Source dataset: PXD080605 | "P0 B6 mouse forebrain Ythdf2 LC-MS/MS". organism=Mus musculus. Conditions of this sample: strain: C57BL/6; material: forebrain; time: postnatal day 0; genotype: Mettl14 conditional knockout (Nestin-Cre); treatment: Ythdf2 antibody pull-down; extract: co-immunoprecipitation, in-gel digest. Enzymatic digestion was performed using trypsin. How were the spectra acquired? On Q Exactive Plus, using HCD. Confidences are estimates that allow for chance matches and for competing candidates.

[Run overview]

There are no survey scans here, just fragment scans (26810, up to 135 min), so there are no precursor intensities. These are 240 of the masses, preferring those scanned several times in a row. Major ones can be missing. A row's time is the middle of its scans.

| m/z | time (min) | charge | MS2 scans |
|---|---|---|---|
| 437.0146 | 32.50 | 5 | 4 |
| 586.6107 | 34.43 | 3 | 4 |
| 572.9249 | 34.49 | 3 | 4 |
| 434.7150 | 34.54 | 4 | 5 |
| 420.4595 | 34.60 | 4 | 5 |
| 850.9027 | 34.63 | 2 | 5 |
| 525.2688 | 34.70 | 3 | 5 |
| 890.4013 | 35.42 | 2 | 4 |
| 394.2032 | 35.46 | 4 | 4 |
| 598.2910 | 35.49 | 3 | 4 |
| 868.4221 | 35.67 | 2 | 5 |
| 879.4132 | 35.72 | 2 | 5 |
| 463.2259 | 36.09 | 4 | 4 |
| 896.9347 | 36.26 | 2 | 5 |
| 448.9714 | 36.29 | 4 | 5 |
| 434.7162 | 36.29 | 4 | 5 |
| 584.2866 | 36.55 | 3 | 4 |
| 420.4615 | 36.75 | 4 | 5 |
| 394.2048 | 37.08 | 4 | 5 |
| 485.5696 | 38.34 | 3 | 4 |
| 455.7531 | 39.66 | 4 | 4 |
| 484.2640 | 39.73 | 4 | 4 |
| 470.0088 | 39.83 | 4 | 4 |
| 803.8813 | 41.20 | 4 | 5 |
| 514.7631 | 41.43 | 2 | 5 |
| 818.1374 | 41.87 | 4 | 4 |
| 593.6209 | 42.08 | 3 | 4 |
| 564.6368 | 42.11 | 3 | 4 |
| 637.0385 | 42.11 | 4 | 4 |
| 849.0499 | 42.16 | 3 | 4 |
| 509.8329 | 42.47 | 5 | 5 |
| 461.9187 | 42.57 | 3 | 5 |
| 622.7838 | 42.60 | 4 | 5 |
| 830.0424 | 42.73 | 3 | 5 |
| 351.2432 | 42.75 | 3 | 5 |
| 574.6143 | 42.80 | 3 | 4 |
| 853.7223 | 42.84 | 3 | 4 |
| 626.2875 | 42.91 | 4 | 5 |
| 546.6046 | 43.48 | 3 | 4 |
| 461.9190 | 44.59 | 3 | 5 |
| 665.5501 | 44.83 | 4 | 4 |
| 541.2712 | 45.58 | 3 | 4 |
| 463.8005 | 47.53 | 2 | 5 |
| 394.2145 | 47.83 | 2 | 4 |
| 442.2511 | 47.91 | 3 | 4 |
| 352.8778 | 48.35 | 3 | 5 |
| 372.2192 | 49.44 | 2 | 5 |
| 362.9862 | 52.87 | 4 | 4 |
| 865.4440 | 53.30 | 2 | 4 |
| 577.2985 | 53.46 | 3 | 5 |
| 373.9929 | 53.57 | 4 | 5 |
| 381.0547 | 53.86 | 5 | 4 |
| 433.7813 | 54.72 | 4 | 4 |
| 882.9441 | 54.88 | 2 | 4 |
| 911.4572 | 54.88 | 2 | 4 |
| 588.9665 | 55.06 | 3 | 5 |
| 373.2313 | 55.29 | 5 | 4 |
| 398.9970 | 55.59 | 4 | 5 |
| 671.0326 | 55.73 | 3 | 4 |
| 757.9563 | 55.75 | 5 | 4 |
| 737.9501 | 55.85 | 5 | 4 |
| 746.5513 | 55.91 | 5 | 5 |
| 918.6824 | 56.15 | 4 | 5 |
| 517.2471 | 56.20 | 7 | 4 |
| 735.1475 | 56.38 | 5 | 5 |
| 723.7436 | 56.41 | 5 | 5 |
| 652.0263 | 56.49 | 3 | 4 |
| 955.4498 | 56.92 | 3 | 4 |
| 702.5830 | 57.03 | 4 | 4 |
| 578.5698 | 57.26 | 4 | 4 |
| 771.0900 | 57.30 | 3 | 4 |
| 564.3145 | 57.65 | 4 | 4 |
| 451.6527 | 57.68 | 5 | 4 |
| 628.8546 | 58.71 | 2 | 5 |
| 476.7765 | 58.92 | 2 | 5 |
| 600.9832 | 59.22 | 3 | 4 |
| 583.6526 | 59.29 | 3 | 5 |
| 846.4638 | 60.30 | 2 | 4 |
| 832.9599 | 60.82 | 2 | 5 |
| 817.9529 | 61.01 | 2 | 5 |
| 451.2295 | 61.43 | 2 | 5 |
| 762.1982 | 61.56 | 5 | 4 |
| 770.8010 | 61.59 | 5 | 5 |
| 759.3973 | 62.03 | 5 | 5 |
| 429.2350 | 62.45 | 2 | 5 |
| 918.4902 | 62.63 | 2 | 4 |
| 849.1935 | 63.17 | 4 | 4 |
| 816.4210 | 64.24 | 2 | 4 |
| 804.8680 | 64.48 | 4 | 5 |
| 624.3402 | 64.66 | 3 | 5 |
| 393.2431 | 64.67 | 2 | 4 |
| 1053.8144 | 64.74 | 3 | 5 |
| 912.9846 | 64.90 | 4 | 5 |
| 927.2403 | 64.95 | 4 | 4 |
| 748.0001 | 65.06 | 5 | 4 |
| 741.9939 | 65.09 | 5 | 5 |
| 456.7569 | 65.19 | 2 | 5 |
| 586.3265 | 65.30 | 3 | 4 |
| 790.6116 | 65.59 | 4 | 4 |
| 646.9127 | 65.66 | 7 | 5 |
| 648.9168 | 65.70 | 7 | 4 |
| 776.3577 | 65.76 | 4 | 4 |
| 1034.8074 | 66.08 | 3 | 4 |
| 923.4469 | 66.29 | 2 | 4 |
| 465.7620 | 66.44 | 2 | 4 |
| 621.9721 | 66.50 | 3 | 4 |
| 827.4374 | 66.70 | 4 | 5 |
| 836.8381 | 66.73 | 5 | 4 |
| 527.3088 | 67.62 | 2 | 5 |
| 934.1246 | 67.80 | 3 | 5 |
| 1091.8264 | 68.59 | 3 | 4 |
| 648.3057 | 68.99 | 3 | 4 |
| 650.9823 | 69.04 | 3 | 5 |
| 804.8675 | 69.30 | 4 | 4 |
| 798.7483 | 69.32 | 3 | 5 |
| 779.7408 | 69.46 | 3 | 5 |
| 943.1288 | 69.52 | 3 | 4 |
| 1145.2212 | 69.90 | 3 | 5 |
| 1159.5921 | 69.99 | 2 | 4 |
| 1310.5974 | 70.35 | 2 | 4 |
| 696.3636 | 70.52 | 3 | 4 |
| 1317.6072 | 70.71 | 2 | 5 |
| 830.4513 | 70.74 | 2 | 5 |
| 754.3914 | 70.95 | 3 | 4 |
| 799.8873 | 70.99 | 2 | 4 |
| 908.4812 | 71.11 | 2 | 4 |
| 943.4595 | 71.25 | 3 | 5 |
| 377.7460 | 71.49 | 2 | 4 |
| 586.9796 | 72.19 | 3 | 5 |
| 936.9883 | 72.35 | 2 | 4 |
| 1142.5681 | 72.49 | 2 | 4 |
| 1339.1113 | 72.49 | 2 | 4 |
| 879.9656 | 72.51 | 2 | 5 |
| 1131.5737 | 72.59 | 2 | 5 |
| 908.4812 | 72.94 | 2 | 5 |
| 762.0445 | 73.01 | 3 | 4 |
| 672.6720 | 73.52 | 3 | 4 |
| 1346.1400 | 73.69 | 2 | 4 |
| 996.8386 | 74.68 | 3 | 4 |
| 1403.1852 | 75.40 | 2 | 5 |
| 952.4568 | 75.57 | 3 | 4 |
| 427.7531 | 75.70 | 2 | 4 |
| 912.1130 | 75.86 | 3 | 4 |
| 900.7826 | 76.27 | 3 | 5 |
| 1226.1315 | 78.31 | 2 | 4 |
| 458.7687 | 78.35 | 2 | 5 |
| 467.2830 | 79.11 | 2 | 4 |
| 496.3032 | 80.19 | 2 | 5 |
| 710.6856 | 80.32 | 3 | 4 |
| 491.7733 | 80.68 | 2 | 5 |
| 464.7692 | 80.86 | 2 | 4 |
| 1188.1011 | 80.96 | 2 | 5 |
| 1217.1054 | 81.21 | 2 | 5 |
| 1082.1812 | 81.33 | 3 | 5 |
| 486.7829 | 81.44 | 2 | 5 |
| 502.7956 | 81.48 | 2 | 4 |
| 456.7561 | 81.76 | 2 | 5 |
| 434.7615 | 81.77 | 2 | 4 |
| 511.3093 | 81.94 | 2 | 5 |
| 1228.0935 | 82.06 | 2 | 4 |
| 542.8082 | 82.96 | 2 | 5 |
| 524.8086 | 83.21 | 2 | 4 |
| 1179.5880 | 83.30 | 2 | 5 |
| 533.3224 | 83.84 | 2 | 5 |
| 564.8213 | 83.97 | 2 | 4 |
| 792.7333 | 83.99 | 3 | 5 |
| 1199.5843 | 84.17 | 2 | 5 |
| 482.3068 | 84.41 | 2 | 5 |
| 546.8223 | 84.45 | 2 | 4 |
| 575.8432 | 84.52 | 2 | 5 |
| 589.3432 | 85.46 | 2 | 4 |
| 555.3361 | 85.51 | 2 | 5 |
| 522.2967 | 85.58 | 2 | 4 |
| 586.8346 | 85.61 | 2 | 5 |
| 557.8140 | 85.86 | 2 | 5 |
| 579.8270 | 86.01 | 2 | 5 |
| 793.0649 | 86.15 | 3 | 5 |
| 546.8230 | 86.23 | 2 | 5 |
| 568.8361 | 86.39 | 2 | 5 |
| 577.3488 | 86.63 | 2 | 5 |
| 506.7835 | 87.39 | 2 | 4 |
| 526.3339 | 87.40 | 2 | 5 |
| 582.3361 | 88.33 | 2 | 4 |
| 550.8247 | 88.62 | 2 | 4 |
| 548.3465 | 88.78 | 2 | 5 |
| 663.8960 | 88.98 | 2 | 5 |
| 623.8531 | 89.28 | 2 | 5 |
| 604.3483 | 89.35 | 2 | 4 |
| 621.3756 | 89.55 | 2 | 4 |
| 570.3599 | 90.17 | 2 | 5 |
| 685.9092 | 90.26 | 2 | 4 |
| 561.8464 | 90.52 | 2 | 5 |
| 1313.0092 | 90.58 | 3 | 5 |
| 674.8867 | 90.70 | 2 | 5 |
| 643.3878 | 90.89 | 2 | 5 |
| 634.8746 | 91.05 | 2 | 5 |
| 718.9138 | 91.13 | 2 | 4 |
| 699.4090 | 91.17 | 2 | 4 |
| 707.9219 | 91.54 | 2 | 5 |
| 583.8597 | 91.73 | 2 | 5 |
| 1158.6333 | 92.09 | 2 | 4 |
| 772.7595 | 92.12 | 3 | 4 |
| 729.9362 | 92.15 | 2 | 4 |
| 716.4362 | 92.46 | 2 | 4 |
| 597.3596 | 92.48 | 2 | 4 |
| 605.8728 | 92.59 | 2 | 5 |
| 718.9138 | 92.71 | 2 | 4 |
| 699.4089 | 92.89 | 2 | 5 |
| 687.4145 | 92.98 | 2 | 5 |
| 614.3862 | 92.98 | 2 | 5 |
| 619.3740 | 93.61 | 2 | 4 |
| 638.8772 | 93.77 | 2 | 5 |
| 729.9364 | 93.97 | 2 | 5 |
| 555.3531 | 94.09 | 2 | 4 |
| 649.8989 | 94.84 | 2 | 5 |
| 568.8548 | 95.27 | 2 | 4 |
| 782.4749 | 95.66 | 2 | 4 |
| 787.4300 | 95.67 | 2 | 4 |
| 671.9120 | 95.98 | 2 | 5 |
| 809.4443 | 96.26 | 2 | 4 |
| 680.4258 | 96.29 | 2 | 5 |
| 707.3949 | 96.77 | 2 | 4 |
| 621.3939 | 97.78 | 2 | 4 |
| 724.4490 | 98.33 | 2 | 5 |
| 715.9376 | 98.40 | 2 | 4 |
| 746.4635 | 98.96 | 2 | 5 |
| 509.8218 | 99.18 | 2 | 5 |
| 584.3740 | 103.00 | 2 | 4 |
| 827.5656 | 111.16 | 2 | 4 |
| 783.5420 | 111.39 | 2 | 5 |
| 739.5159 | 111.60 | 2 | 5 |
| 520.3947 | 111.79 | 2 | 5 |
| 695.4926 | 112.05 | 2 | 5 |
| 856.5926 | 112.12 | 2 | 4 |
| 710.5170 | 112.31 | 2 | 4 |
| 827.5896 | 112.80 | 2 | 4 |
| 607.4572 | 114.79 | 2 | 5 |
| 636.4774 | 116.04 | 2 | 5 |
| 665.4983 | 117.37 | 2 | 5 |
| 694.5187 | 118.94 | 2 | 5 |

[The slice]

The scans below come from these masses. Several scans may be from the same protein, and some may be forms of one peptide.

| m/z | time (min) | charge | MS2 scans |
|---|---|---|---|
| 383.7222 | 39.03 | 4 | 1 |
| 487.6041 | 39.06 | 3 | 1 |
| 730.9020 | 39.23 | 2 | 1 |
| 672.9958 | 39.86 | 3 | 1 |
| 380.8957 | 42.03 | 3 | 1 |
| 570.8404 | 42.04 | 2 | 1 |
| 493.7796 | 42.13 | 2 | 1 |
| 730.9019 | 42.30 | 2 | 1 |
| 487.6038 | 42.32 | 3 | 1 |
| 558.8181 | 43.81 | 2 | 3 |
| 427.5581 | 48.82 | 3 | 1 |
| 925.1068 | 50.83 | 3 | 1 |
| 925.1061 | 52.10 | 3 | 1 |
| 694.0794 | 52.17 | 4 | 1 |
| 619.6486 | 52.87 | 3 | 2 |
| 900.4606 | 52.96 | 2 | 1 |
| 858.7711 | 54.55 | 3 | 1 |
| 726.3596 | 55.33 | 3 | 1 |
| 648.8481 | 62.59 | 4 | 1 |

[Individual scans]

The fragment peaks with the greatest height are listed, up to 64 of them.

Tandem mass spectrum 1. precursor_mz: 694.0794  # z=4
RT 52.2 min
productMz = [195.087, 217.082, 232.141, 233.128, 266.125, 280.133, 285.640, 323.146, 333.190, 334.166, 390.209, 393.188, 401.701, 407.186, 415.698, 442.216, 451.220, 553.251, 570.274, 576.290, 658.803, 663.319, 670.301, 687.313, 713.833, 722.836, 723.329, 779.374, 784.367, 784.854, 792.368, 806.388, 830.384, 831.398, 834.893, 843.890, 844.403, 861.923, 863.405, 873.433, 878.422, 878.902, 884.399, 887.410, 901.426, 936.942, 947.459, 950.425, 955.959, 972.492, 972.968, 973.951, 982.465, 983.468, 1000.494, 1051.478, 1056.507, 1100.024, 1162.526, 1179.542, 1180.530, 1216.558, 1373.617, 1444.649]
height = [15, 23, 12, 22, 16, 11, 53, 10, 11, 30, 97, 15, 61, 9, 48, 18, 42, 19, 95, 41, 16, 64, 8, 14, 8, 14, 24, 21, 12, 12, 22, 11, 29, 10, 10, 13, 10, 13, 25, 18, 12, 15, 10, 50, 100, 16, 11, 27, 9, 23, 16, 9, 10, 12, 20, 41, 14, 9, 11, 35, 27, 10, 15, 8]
Candidate: (cam)-NNRQPYAVSELAGHQTSAESWGTGR
Confidence: 0.65
Ions assigned:
ion	m/z
y2+ +GR	232.141
y3+ +T	333.190
y4+ +G	390.209
y5+ +W	576.290
y6+ +S	663.319
y7+ +E	792.368
y8+ +A	863.405
y9+ +S	950.425
y10+ +T	1051.478
y11+ +Q	1179.542
y12++ +H	658.803
y13+ +G	1373.617
y13++	687.313
y14+ +A	1444.649
y14++	722.836
y15++ +L	779.374
y16++ +E	843.890
y17++ +S	887.410
y18++ +V	936.942
b3+ +(cam)-NNR	442.216
b4+ +Q	570.274
b4++	285.640
b5++ +P	334.166
b6+ +Y	830.384
b6++	415.698
b7+ +A	901.426
b7++	451.220
b8+ +V	1000.494
b10+ +SE	1216.558
b15++	861.923
b17++ +TS	955.959
y5-NH3++	280.133
y11-NH3+	1162.526
y14-H2O++	713.833
y16-H2O++	834.893
y17-NH3++	878.902
b4-NH3+	553.251
b6-NH3++	407.186
b7-NH3+	884.399
b8-NH3+	983.468
b18-H2O++	982.465
a7+	873.433
int. GH	195.087
int. SE	217.082
int. HQ	266.125
int. GHQ	323.146

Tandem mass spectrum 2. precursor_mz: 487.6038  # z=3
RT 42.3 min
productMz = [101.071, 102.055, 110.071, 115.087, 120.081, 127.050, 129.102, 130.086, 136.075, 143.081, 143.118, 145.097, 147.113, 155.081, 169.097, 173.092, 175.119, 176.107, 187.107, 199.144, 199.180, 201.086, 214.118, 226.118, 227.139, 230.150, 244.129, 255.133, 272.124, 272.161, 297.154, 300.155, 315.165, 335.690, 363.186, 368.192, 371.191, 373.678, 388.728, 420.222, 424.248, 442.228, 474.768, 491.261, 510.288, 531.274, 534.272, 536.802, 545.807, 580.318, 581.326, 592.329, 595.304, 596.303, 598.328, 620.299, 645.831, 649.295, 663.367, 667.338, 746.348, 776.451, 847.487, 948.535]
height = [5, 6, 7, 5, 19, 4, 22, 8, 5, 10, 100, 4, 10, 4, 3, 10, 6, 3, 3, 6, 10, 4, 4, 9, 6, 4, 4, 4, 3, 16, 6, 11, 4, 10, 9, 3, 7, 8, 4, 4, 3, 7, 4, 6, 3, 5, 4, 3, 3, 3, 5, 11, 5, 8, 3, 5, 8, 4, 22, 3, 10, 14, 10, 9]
Candidate: (cam)-LEAAATALATKSEK
Confidence: 0.55
Runners-up: LE(cam)AAATALATKSEK [0.15]
Ions assigned for the leading candidate:
ion	m/z
y1+ +K	147.113
y3+ +SE	363.186
y5+ +TK	592.329
y6+ +A	663.367
y7+ +L	776.451
y7++	388.728
y8+ +A	847.487
y8++	424.248
y9+ +T	948.535
y9++	474.768
y10++ +A	510.288
y11++ +A	545.807
y12++ +A	581.326
b2+ +(cam)-LE	300.155
b3+ +A	371.191
b4+ +A	442.228
y1-H2O+	129.102
y1-NH3+	130.086
y3-H2O++	173.092
y11-H2O++	536.802
b6-H2O+	596.303
b7-H2O+	667.338
a1+	143.118
a2+	272.161
int. AA-CO	115.087
int. AA	143.081
int. EA	201.086
int. AAA	214.118
int. AAT-H2O	226.118
int. TK	230.150
int. AAT	244.129
int. EAA	272.124
int. AAAT	315.165
immonium E	102.055

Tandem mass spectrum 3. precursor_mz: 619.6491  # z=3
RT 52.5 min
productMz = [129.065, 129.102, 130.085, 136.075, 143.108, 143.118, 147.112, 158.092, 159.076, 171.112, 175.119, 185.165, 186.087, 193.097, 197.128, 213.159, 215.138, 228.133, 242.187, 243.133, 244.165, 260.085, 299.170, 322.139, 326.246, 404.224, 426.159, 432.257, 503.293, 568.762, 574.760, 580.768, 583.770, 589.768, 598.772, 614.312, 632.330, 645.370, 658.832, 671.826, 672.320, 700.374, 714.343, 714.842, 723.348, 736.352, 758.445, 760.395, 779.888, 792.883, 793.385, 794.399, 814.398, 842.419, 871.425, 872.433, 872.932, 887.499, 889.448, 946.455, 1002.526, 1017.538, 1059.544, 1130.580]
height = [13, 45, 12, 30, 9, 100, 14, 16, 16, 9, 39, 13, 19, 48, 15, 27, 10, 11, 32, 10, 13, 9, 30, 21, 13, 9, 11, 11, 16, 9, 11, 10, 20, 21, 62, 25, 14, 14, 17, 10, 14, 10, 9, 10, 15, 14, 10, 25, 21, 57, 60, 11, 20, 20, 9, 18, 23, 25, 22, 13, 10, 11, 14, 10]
Candidate: IGQLEE(cam)QLEQEAKER
Confidence: 0.75
Runners-up: IGQLE(cam)EQLEQEAKER [0.10]
Ions assigned for the leading candidate:
ion	m/z
y1+ +R	175.119
y3+ +KE	432.257
y4+ +A	503.293
y5+ +E	632.330
y6+ +Q	760.395
y7+ +E	889.448
y8+ +L	1002.526
y9+ +Q	1130.580
y10++ +E(cam)	658.832
y11++ +E	723.348
y12++ +L	779.888
y14++ +GQ	872.433
b2+ +IG	171.112
b3+ +Q	299.170
y1-NH3+	158.092
y7-H2O+	871.425
y11-H2O++	714.343
y11-NH3++	714.842
a2+	143.118
y14++ iso1	872.932

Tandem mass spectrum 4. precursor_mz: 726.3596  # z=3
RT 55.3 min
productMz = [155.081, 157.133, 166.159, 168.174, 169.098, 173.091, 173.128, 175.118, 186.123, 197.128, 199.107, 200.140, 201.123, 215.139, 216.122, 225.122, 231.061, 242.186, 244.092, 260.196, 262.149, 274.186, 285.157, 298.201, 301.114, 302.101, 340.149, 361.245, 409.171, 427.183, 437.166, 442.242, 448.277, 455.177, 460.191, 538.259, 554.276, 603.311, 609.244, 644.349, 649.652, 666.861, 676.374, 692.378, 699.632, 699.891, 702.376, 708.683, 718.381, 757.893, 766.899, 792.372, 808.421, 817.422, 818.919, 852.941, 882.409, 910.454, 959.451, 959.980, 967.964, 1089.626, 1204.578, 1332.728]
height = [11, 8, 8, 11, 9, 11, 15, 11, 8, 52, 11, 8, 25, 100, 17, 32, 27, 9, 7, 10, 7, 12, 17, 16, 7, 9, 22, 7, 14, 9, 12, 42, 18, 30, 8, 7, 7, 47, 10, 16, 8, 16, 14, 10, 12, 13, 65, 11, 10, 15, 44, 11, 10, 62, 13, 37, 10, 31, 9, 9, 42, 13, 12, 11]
Candidate: ELDDATEANEGLSREVSTLK
Confidence: 0.99
Ions assigned:
ion	m/z
y2+ +LK	260.196
y3+ +T	361.245
y4+ +S	448.277
y10+	1089.626
y12++ +NE	666.861
y13++ +A	702.376
y14++ +E	766.899
y15++ +T	817.422
y16++ +A	852.941
y17++ +D	910.454
y18++ +D	967.964
y2-H2O+	242.186
y14-H2O++	757.893
y15-H2O++	808.421
b2-H2O+	225.122
b3-H2O+	340.149
b4-H2O+	455.177
a2+	215.139
int. AT-H2O	155.081
int. AT	173.091
int. LS-CO	173.128
int. LS	201.123
int. DD	231.061
int. NE	244.092
int. NEG	301.114
int. DDA	302.101

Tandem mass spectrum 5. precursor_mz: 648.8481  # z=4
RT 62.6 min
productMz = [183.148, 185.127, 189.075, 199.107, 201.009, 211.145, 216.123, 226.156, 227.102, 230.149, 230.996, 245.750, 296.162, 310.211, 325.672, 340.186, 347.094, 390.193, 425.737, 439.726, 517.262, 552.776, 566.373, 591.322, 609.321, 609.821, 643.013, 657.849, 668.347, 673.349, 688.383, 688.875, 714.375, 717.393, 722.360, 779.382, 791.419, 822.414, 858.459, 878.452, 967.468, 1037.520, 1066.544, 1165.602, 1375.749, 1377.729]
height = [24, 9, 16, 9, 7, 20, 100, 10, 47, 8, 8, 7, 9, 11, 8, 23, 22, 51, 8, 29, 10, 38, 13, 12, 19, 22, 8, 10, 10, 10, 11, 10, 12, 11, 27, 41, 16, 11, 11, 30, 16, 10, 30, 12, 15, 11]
Candidate: GH(cam)RIEEVPELPLVVEDKVEGYK
Confidence: 0.15
Runners-up: GHRIE(cam)EVPELPLVVEDKVEGYK [0.10]
Ions assigned for the leading candidate:
ion	m/z
y8+	967.468
y9+ +V	1066.544
y10+ +V	1165.602
y12+ +PL	1375.749
y12++	688.383
b5++	325.672
b6+ +E	779.382
b6++	390.193
b7+ +V	878.452
b7++	439.726
b9++ +PE	552.776
b10++ +L	609.321
b11++ +P	657.849
b12++ +L	714.375
int. PLV	310.211
int. PEL	340.186
b10++ iso1	609.821

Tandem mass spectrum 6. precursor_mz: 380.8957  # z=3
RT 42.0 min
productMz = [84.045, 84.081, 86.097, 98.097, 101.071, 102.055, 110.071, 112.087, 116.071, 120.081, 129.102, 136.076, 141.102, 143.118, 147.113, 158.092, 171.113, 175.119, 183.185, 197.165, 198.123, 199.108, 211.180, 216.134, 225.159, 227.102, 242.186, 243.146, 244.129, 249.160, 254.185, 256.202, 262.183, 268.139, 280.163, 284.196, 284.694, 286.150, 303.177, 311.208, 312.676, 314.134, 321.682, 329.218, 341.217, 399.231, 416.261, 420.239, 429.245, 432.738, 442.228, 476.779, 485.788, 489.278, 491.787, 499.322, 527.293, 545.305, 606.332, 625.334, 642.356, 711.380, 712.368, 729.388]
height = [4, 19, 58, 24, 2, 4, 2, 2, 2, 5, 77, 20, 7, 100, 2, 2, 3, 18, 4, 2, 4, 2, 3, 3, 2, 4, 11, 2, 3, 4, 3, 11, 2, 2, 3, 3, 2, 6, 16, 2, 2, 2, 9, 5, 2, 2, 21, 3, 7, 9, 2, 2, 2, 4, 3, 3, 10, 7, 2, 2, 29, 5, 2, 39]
Candidate: (cam)-ILKSPEIQR
Confidence: 0.90
Ions assigned:
ion	m/z
y1+ +R	175.119
y2+ +Q	303.177
y3+ +I	416.261
y4+ +E	545.305
y5+ +P	642.356
y5++	321.682
y6+ +S	729.388
y7++ +K	429.245
y8++ +L	485.788
b1+ +(cam)-I	171.113
b2+ +L	284.196
b4+ +KS	499.322
y1-NH3+	158.092
y2-NH3+	286.150
y3-NH3+	399.231
y4-H2O+	527.293
y5-NH3+	625.334
y5-H2O++	312.676
y6-H2O+	711.380
y6-NH3+	712.368
y7-H2O++	420.239
y8-H2O++	476.779
a1+	143.118
a2+	256.202
int. KS-H2O	198.123
int. PE-CO	199.108
int. KS	216.134
int. PE	227.102
int. LK	242.186
int. LKS-H2O	311.208
int. SPE	314.134
int. LKS	329.218
int. KSPE	442.228
immonium E-H2O	84.045
immonium K-NH3	84.081
immonium L/I	86.097
immonium Q	101.071
immonium E	102.055
immonium R-NH3	112.087

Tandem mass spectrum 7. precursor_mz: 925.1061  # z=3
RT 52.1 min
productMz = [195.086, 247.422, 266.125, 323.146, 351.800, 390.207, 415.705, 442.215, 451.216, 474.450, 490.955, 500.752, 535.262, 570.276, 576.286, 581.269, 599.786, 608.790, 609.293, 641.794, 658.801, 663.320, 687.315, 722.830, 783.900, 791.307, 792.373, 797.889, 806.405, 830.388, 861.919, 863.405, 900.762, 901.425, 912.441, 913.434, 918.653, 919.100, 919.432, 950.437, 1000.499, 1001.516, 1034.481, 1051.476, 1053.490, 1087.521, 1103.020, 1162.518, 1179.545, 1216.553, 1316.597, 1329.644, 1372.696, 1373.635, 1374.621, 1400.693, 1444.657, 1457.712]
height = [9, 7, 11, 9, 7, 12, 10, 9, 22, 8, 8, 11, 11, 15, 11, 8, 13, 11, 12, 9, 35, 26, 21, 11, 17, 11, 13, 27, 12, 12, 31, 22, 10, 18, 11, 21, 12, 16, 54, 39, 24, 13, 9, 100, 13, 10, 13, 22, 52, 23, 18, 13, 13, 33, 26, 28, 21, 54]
Candidate: (cam)-NNRQPYAVSELAGHQTSAESWGTGR
Confidence: 0.70
Ions assigned:
ion	m/z
y4+	390.207
y5+ +W	576.286
y6+ +S	663.320
y7+ +E	792.373
y8+ +A	863.405
y9+ +S	950.437
y10+ +T	1051.476
y11+ +Q	1179.545
y12+ +H	1316.597
y12++	658.801
y13+ +G	1373.635
y13++	687.315
y14+ +A	1444.657
y14++	722.830
b3+ +(cam)-NNR	442.215
b4+ +Q	570.276
b6+ +PY	830.388
b6++	415.705
b7+ +A	901.425
b7++	451.216
b8+ +V	1000.499
b8++	500.752
b9+ +S	1087.521
b10+ +E	1216.553
b10++	608.790
b11+ +L	1329.644
b12+ +A	1400.693
b13+ +G	1457.712
b14++ +H	797.889
b15++ +Q	861.919
b16++ +T	912.441
y11-NH3+	1162.518
y11-H2O++	581.269
b9-H2O++	535.262
b10-H2O++	599.786
a12+	1372.696
precursor-H2O+++	919.100
precursor-NH3+++	919.432
int. GH	195.086
int. HQ	266.125
int. GHQ	323.146
b10++ iso1	609.293

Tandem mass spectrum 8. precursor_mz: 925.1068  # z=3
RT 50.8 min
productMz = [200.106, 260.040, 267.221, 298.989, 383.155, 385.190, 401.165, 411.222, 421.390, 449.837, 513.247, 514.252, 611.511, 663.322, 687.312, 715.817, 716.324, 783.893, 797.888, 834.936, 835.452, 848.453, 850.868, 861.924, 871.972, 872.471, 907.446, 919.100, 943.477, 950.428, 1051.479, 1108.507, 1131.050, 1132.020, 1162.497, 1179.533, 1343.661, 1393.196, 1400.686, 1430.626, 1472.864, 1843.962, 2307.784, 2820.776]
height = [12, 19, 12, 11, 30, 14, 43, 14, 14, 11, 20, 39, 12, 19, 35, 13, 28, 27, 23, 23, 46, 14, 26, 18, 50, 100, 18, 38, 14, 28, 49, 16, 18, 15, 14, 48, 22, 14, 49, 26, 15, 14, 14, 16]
Candidate: NNRQPYAVSELAGH(cam)QTSAESWGTGR
Confidence: 0.40
Ions assigned:
ion	m/z
y6+	663.322
y9+ +SAE	950.428
y10+ +T	1051.479
y11+ +Q	1179.533
y12++ +H(cam)	687.312
y13+ +G	1430.626
y13++	715.817
y21++	1131.050
b3+ +NNR	385.190
b4+ +Q	513.247
b8+	943.477
b12+	1343.661
b13+ +G	1400.686
b14++ +H(cam)	797.888
b15++ +Q	861.924
y11-NH3+	1162.497
precursor-H2O+++	919.100

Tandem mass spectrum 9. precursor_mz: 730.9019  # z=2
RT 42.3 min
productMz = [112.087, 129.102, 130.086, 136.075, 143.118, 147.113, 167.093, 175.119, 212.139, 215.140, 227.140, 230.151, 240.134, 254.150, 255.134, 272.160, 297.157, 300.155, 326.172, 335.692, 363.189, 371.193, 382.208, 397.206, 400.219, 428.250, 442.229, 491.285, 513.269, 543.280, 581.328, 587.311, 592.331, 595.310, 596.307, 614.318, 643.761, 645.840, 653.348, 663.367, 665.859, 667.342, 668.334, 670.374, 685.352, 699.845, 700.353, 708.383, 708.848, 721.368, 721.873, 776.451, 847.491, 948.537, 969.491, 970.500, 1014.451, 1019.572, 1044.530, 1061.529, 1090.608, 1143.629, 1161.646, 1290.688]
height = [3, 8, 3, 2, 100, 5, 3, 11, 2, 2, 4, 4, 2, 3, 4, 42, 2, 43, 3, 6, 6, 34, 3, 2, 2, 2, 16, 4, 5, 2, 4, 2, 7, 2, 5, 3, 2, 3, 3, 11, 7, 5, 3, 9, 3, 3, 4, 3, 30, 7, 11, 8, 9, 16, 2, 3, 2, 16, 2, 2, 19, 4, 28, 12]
Candidate: (cam)-LEAAATALATKSEK
Confidence: 0.80
Ions assigned:
ion	m/z
y1+ +K	147.113
y3+ +SE	363.189
y4+ +K	491.285
y5+ +T	592.331
y6+ +A	663.367
y7+ +L	776.451
y8+ +A	847.491
y9+ +T	948.537
y10+ +A	1019.572
y11+ +A	1090.608
y12+ +A	1161.646
y12++	581.328
y13+ +E	1290.688
b2+ +(cam)-LE	300.155
b3+ +A	371.193
b4+ +A	442.229
b5+ +A	513.269
b6+ +T	614.318
b7+ +A	685.352
y1-H2O+	129.102
y1-NH3+	130.086
y12-H2O+	1143.629
b6-H2O+	596.307
b7-H2O+	667.342
a1+	143.118
a2+	272.160
int. TK-H2O	212.139
int. TK	230.151

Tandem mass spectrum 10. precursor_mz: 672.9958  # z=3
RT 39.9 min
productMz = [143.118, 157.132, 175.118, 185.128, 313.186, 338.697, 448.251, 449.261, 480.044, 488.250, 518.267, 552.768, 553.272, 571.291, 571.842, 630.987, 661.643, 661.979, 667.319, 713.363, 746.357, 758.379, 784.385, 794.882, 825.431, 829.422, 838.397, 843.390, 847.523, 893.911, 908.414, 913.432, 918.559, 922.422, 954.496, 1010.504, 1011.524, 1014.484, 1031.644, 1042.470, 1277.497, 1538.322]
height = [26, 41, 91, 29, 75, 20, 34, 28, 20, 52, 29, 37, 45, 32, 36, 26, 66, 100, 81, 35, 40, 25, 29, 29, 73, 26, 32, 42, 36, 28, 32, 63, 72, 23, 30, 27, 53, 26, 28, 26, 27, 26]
Candidate: (cam)-RQLEEAEEEATRANASR
Confidence: 0.20
Runners-up: RQLE(cam)EAEEEATRANASR [0.05]; RQLEE(cam)AEEEATRANASR [0.05]
Ions assigned for the leading candidate:
ion	m/z
y1+ +R	175.118
y5+	518.267
y9++	488.250
y10++ +E	552.768
y15++	838.397
b5+	713.363
b6+ +A	784.385
b7+ +E	913.432
b8+ +E	1042.470
y7-NH3+	758.379
y8-NH3+	829.422
y16-NH3++	893.911
a8+	1014.484
precursor-NH3+++	667.319
y10++ iso1	553.272

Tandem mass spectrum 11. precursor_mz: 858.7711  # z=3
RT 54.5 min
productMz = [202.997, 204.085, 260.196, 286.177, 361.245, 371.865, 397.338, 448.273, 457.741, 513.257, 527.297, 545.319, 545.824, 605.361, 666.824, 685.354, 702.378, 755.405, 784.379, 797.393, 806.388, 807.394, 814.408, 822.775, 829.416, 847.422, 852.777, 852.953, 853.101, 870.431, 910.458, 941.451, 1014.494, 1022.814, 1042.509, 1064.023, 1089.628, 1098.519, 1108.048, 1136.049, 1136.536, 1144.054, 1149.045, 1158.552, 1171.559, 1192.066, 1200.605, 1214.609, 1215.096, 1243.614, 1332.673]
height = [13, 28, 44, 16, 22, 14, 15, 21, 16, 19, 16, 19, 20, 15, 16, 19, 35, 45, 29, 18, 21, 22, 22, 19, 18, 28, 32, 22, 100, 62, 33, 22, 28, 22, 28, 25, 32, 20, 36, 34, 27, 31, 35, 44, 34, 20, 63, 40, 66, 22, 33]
Relative to scan 4, the neutral mass is about 397.23 Da heavier. The peaks in common include scan 4's y2+, y3+, y4+, y10+, y13++, y16++ and y17++.
Candidate: LQRELDDATEANEGLSREVSTLK
Confidence: 0.99
Ions assigned:
ion	m/z
y2+ +LK	260.196
y3+ +T	361.245
y4+ +S	448.273
y10+	1089.628
y10++	545.319
y13++ +ANE	702.378
y16++ +ATE	852.953
y17++ +D	910.458
b4+	527.297
b6+ +LD	755.405
b7+ +D	870.431
b9+ +AT	1042.509
b10+ +E	1171.559
b18++	1014.494
b19++ +V	1064.023
b22++ +STL	1214.609
y21-NH3++	1158.552
b9-NH3++	513.257
b20-H2O++	1098.519
b21-H2O++	1149.045
precursor-H2O+++	852.777
precursor-NH3+++	853.101
y10++ iso1	545.824

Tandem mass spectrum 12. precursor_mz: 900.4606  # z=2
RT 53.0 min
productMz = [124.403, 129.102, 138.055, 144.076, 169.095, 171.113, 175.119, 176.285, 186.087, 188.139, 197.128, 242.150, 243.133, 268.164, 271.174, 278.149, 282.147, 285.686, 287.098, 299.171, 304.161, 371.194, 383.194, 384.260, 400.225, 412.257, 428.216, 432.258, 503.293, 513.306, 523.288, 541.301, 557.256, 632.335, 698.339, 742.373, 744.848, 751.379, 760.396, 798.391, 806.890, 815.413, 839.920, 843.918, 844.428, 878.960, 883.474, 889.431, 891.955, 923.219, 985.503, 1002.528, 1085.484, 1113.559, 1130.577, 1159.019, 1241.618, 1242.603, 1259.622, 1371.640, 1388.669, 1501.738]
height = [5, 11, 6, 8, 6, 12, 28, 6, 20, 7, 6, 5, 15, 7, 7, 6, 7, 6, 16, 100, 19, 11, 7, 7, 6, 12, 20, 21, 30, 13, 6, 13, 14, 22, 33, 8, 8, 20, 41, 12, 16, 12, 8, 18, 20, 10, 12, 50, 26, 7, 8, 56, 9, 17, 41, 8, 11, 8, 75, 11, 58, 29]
Candidate: IGQLEEQLEQEAKER
Confidence: 0.99
Ions assigned:
ion	m/z
y1+ +R	175.119
y2+ +E	304.161
y3+ +K	432.258
y4+ +A	503.293
y5+ +E	632.335
y6+ +Q	760.396
y7+ +E	889.431
y8+ +L	1002.528
y9+ +Q	1130.577
y10+ +E	1259.622
y11+ +E	1388.669
y12+ +L	1501.738
y12++	751.379
y13++ +Q	815.413
y14++ +G	843.918
b2+ +IG	171.113
b3+ +Q	299.171
b4+ +L	412.257
b5+ +E	541.301
b7+ +EQ	798.391
y6-H2O+	742.373
y8-NH3+	985.503
y9-NH3+	1113.559
y10-H2O+	1241.618
y10-NH3+	1242.603
y11-NH3+	1371.640
y13-NH3++	806.890
b3-NH3+	282.147
b5-H2O+	523.288
a3+	271.174
a4+	384.260
a5+	513.306
precursor-NH3++	891.955
int. GQ	186.087
int. QL	242.150
int. LE	243.133
int. QLE	371.194
int. GQLE	428.216

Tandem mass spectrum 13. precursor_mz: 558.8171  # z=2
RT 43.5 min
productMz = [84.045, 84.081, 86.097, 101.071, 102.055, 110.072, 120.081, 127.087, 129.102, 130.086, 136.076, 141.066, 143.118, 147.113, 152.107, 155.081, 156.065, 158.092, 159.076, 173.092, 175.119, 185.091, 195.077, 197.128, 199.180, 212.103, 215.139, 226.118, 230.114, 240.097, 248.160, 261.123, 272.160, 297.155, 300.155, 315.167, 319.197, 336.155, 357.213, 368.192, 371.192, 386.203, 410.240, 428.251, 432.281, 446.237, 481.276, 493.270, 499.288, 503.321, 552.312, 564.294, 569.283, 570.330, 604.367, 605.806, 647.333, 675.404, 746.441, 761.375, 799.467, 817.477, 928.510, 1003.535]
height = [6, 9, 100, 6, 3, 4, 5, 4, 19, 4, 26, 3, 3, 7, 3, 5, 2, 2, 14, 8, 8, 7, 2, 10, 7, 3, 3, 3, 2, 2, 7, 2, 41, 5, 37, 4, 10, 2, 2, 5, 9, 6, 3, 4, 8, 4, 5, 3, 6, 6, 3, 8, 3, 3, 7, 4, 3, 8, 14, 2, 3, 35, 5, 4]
Candidate: (cam)-LEAAATALATK
Confidence: 0.60
Runners-up: LE(cam)AAATALATK [0.30]
Ions assigned for the leading candidate:
ion	m/z
y1+ +K	147.113
y2+ +T	248.160
y3+ +A	319.197
y4+ +L	432.281
y5+ +A	503.321
y6+ +T	604.367
y7+ +A	675.404
y8+ +A	746.441
y9+ +A	817.477
b2+ +(cam)-LE	300.155
b3+ +A	371.192
y1-H2O+	129.102
y1-NH3+	130.086
y9-H2O+	799.467
y10-H2O+	928.510
a1+	143.118
a2+	272.160
int. AT-H2O	155.081
int. AT	173.092
int. AAAT	315.167
int. ATAL	357.213
immonium E-H2O	84.045
immonium K-NH3	84.081
immonium L/I	86.097
immonium E	102.055

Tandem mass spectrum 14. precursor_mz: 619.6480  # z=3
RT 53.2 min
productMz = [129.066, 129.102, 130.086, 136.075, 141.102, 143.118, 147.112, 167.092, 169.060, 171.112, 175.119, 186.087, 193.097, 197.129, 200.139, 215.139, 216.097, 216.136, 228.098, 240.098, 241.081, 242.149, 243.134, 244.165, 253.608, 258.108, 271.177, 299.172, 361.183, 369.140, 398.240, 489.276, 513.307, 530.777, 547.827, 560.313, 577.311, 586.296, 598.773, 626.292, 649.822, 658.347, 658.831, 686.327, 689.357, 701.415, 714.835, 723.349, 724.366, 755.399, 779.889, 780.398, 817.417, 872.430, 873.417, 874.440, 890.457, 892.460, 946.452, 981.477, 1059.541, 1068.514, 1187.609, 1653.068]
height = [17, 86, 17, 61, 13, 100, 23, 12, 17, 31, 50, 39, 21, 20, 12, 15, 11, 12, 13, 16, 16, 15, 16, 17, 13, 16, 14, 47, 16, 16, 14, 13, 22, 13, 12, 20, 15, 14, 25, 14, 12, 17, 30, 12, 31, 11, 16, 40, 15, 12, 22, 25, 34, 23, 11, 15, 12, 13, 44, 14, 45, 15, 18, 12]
Against scan 12, this peptide measures about 57.02 Da heavier. Recurring here: scan 12's b2+, b3+ and y1+. Shifted by that mass: that scan's y2+ to 361.183, y3+ to 489.276, y4+ to 560.313, y5+ to 689.357, y6+ to 817.417.
Candidate: IGQLEEQLEQEAKE(cam)R
Confidence: 0.90
Ions assigned:
ion	m/z
y1+ +R	175.119
y2+ +E(cam)	361.183
y3+ +K	489.276
y4+ +A	560.313
y5+ +E	689.357
y6+ +Q	817.417
y7+ +E	946.452
y8+ +L	1059.541
y9+ +Q	1187.609
y10++ +E	658.831
y11++ +E	723.349
y12++ +L	779.889
y14++ +GQ	872.430
b2+ +IG	171.112
b3+ +Q	299.172
y10-H2O++	649.822
y11-NH3++	714.835
a2+	143.118
a3+	271.177
int. GQ	186.087
int. AK	200.139
int. LE-CO	215.139
int. EQ-H2O	240.098
int. QL	242.149
int. LE	243.134
int. EQ	258.108

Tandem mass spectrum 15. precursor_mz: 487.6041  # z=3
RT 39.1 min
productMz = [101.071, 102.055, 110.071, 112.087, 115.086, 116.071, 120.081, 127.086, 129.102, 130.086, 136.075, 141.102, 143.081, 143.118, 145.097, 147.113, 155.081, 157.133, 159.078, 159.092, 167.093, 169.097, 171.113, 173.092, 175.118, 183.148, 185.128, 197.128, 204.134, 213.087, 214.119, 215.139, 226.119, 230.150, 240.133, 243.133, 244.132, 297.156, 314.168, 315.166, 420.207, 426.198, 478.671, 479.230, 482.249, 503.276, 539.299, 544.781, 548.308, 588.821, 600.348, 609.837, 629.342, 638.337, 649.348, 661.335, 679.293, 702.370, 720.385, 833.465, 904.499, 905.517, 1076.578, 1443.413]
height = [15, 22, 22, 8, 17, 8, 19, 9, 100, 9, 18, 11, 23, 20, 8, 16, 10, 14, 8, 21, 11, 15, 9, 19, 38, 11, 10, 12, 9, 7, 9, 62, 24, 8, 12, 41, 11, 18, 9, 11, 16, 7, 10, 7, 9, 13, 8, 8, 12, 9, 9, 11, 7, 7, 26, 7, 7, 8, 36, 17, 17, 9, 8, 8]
Candidate: LEAAATALATKSE(cam)K
Confidence: 0.75
Ions assigned:
ion	m/z
y1+ +K	147.113
y2++ +E(cam)	167.093
y3+ +S	420.207
y4+ +K	548.308
y5+ +T	649.348
y6+ +A	720.385
y7+ +L	833.465
y8+ +A	904.499
y9++ +T	503.276
y10+ +A	1076.578
y12++ +AA	609.837
b2+ +LE	243.133
b3+ +A	314.168
y1-H2O+	129.102
y1-NH3+	130.086
y2-H2O+	315.166
y6-H2O+	702.370
a2+	215.139
int. AAA	214.119
immonium E	102.055

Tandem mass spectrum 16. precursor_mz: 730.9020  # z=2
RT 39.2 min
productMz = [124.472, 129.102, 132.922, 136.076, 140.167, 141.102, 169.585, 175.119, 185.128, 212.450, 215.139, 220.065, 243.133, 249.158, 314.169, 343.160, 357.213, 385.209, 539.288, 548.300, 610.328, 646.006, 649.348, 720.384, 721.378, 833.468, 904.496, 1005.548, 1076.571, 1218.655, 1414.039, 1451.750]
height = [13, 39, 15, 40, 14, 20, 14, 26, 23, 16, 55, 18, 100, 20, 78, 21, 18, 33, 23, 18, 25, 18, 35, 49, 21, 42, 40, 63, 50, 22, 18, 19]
Candidate: LEAAATALATKSE(cam)K
Confidence: 0.55
Runners-up: LEAAATALATK(cam)SEK [0.20]
Ions assigned for the leading candidate:
ion	m/z
y4+	548.300
y5+ +T	649.348
y6+ +A	720.384
y7+ +L	833.468
y8+ +A	904.496
y9+ +T	1005.548
y12+ +AAA	1218.655
b2+ +LE	243.133
b3+ +A	314.169
b4+ +A	385.209
y1-H2O+	129.102
a2+	215.139
a4+	357.213
int. AL	185.128
int. EAAA	343.160

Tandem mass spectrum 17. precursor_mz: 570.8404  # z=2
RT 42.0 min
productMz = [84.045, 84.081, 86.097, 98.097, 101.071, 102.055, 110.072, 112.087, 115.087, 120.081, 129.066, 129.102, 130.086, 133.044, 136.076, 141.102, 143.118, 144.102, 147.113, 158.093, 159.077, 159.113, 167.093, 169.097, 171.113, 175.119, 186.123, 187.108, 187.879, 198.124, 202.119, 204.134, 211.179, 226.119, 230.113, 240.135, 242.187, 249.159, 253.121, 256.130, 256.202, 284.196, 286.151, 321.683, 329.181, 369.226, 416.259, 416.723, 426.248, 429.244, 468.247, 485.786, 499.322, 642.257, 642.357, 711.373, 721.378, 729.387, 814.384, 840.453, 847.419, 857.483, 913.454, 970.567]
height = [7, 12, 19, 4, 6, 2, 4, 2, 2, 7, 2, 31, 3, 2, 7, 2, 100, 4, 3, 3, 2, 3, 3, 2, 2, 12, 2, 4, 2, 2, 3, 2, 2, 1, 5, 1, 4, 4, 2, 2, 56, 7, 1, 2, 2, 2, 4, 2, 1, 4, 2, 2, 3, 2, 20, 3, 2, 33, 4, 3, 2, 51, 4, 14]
The same neutral mass as scan 6, in a different charge state and at about the same time. Recurring here: that scan's b4+, y1+, y3+, y5+, y5++, y6+, y7++ and y8++.
Candidate: (cam)-ILKSPEIQR
Confidence: 0.75
Ions assigned:
ion	m/z
y1+ +R	175.119
y3+ +IQ	416.259
y5+ +PE	642.357
y5++	321.683
y6+ +S	729.387
y7+ +K	857.483
y7++	429.244
y8+ +L	970.567
y8++	485.786
b1+ +(cam)-I	171.113
b2+ +L	284.196
b4+ +KS	499.322
y1-NH3+	158.093
y2-NH3+	286.151
y6-H2O+	711.373
y7-NH3+	840.453
a1+	143.118
a2+	256.202
int. LK	242.187
int. PEIQ	468.247
immonium E-H2O	84.045
immonium K-NH3	84.081
immonium L/I	86.097
immonium Q	101.071
immonium E	102.055
immonium R-NH3	112.087

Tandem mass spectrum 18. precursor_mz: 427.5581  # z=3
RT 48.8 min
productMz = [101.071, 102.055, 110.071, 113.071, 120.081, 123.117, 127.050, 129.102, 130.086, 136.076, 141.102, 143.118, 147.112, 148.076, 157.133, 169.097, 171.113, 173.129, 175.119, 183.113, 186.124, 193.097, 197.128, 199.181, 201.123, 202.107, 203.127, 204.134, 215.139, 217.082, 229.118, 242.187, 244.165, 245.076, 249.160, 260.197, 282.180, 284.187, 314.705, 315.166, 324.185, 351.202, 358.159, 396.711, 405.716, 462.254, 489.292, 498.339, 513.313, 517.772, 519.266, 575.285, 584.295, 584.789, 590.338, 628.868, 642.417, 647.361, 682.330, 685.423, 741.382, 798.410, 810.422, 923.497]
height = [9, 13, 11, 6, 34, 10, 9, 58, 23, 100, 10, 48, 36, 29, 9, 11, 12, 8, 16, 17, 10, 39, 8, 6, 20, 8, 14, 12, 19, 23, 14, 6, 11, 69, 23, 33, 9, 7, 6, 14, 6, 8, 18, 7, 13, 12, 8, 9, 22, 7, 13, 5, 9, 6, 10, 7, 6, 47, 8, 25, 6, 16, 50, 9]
Candidate: LDELYGTWRK
Confidence: 0.99
Ions assigned:
ion	m/z
y1+ +K	147.112
y3+ +WR	489.292
y4+ +T	590.338
y5+ +G	647.361
y5++	324.185
y6+ +Y	810.422
y6++	405.716
y7+ +L	923.497
y7++	462.254
y9++ +DE	584.295
b2+ +LD	229.118
b3+ +E	358.159
y1-H2O+	129.102
y1-NH3+	130.086
y6-H2O++	396.711
y8-H2O++	517.772
y9-H2O++	575.285
a2+	201.123
immonium E	102.055
immonium Y	136.076

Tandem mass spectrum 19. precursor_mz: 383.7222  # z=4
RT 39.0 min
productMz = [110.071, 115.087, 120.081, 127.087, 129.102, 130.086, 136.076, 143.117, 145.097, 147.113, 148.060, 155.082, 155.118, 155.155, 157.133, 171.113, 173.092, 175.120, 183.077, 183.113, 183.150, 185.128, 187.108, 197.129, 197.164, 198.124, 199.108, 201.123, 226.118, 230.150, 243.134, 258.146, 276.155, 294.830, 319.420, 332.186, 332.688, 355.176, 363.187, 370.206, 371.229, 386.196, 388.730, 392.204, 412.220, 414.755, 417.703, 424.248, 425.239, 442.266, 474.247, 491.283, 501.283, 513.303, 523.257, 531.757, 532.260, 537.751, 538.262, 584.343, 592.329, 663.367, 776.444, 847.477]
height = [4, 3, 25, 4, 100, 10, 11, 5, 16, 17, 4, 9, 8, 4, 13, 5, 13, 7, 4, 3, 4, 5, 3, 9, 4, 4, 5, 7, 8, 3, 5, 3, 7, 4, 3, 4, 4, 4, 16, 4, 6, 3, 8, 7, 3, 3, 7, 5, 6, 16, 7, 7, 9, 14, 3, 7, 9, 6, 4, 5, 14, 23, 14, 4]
Candidate: KLEAAATALATKSEK
Confidence: 0.99
Ions assigned:
ion	m/z
y1+ +K	147.113
y2+ +E	276.155
y3+ +S	363.187
y4+ +K	491.283
y5+ +T	592.329
y6+ +A	663.367
y6++	332.186
y7+ +L	776.444
y7++	388.730
y8++ +A	424.248
b3+ +KLE	371.229
b4+ +A	442.266
b5+ +A	513.303
b6+ +A	584.343
y1-H2O+	129.102
y1-NH3+	130.086
y2-H2O+	258.146
y3-H2O++	173.092
y10-H2O++	501.283
b4-NH3+	425.239
b8-NH3++	370.206

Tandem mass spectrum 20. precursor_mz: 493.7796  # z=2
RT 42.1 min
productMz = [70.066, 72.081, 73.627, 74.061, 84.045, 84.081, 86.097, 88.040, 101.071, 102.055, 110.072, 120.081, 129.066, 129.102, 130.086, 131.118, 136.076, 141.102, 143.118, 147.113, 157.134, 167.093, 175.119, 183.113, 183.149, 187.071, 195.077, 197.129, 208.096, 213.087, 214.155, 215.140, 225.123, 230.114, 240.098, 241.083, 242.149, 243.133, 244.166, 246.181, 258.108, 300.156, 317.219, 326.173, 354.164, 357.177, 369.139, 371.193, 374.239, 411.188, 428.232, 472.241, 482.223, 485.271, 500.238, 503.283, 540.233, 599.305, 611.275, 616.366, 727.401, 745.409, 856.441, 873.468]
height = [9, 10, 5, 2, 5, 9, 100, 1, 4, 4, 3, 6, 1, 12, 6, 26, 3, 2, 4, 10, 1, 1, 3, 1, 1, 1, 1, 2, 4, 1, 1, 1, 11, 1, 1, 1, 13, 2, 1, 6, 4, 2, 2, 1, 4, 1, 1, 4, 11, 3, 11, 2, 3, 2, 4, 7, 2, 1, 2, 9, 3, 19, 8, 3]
Candidate: LQELEGAVK
Confidence: 0.99
Ions assigned:
ion	m/z
y1+ +K	147.113
y2+ +V	246.181
y3+ +A	317.219
y4+ +G	374.239
y5+ +E	503.283
y6+ +L	616.366
y7+ +E	745.409
y8+ +Q	873.468
b2+ +LQ	242.149
b3+ +E	371.193
y1-H2O+	129.102
y1-NH3+	130.086
y7-H2O+	727.401
y8-NH3+	856.441
y8-H2O++	428.232
b2-NH3+	225.123
b3-NH3+	354.164
a2+	214.155
int. GA	129.066
int. EG	187.071
int. EL-CO	215.140
int. QE-CO	230.114
int. QE-H2O	240.098
int. EL	243.133
int. QE	258.108
int. LEG	300.156
int. EGAV	357.177
int. QELE	500.238
immonium V	72.081
immonium E-H2O	84.045
immonium K-NH3	84.081
immonium L/I	86.097
immonium Q	101.071
immonium E	102.055

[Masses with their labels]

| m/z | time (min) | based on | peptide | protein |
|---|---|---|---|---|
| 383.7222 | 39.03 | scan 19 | KLEAAATALATKSEK | Rpl4 |
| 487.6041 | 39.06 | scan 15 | LEAAATALATKSE(cam)K (uncertain) | Rpl4, if the peptide is right |
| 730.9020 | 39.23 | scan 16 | LEAAATALATKSE(cam)K (uncertain) | Rpl4, if the peptide is right |
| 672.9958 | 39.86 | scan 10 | (cam)-RQLEEAEEEATRANASR (only a guess) | Myh10, if the peptide is right |
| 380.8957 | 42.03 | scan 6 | (cam)-ILKSPEIQR | Rpl4 |
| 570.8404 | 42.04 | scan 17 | (cam)-ILKSPEIQR (uncertain) | Rpl4, if the peptide is right |
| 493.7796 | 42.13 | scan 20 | LQELEGAVK | Myh10 |
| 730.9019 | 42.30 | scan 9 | (cam)-LEAAATALATKSEK (uncertain) | Rpl4, if the peptide is right |
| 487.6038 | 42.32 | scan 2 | (cam)-LEAAATALATKSEK (uncertain) | Rpl4, if the peptide is right |
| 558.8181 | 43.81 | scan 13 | (cam)-LEAAATALATK (site uncertain) | Rpl4 |
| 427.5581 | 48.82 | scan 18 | LDELYGTWRK | Rpl4 |
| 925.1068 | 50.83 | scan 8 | NNRQPYAVSELAGH(cam)QTSAESWGTGR (only a guess) | Rpl4, if the peptide is right |
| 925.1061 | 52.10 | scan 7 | (cam)-NNRQPYAVSELAGHQTSAESWGTGR (uncertain) | Rpl4, if the peptide is right |
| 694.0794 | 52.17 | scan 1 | (cam)-NNRQPYAVSELAGHQTSAESWGTGR (uncertain) | Rpl4, if the peptide is right |
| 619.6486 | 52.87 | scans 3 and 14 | IGQLEEQLEQEAKE(cam)R | Myh10 |
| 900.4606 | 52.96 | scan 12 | IGQLEEQLEQEAKER | Myh10 |
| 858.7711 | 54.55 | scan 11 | LQRELDDATEANEGLSREVSTLK | Myh10 |
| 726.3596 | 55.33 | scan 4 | ELDDATEANEGLSREVSTLK | Myh10 |
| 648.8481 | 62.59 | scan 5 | GH(cam)RIEEVPELPLVVEDKVEGYK (only a guess) | Rpl4, if the peptide is right |

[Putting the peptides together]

- Scans 3, 4, 11, 12, 14 and 20: 4 peptides of Myosin-10 (Myh10, Q61879). These scans cover residues 1801-1809, 1823-1837 and 1903-1925 of its 1976 residues. Scan 10 may belong here too.
- Scans 6, 13, 18 and 19: 4 peptides of Large ribosomal subunit protein uL4 (Rpl4, Q9D8E6). These scans cover residues 260-269, 292-300 and 353-367 of its 419 residues. Scans 1, 2, 5, 7, 8, 9, 15, 16 and 17 may belong here too.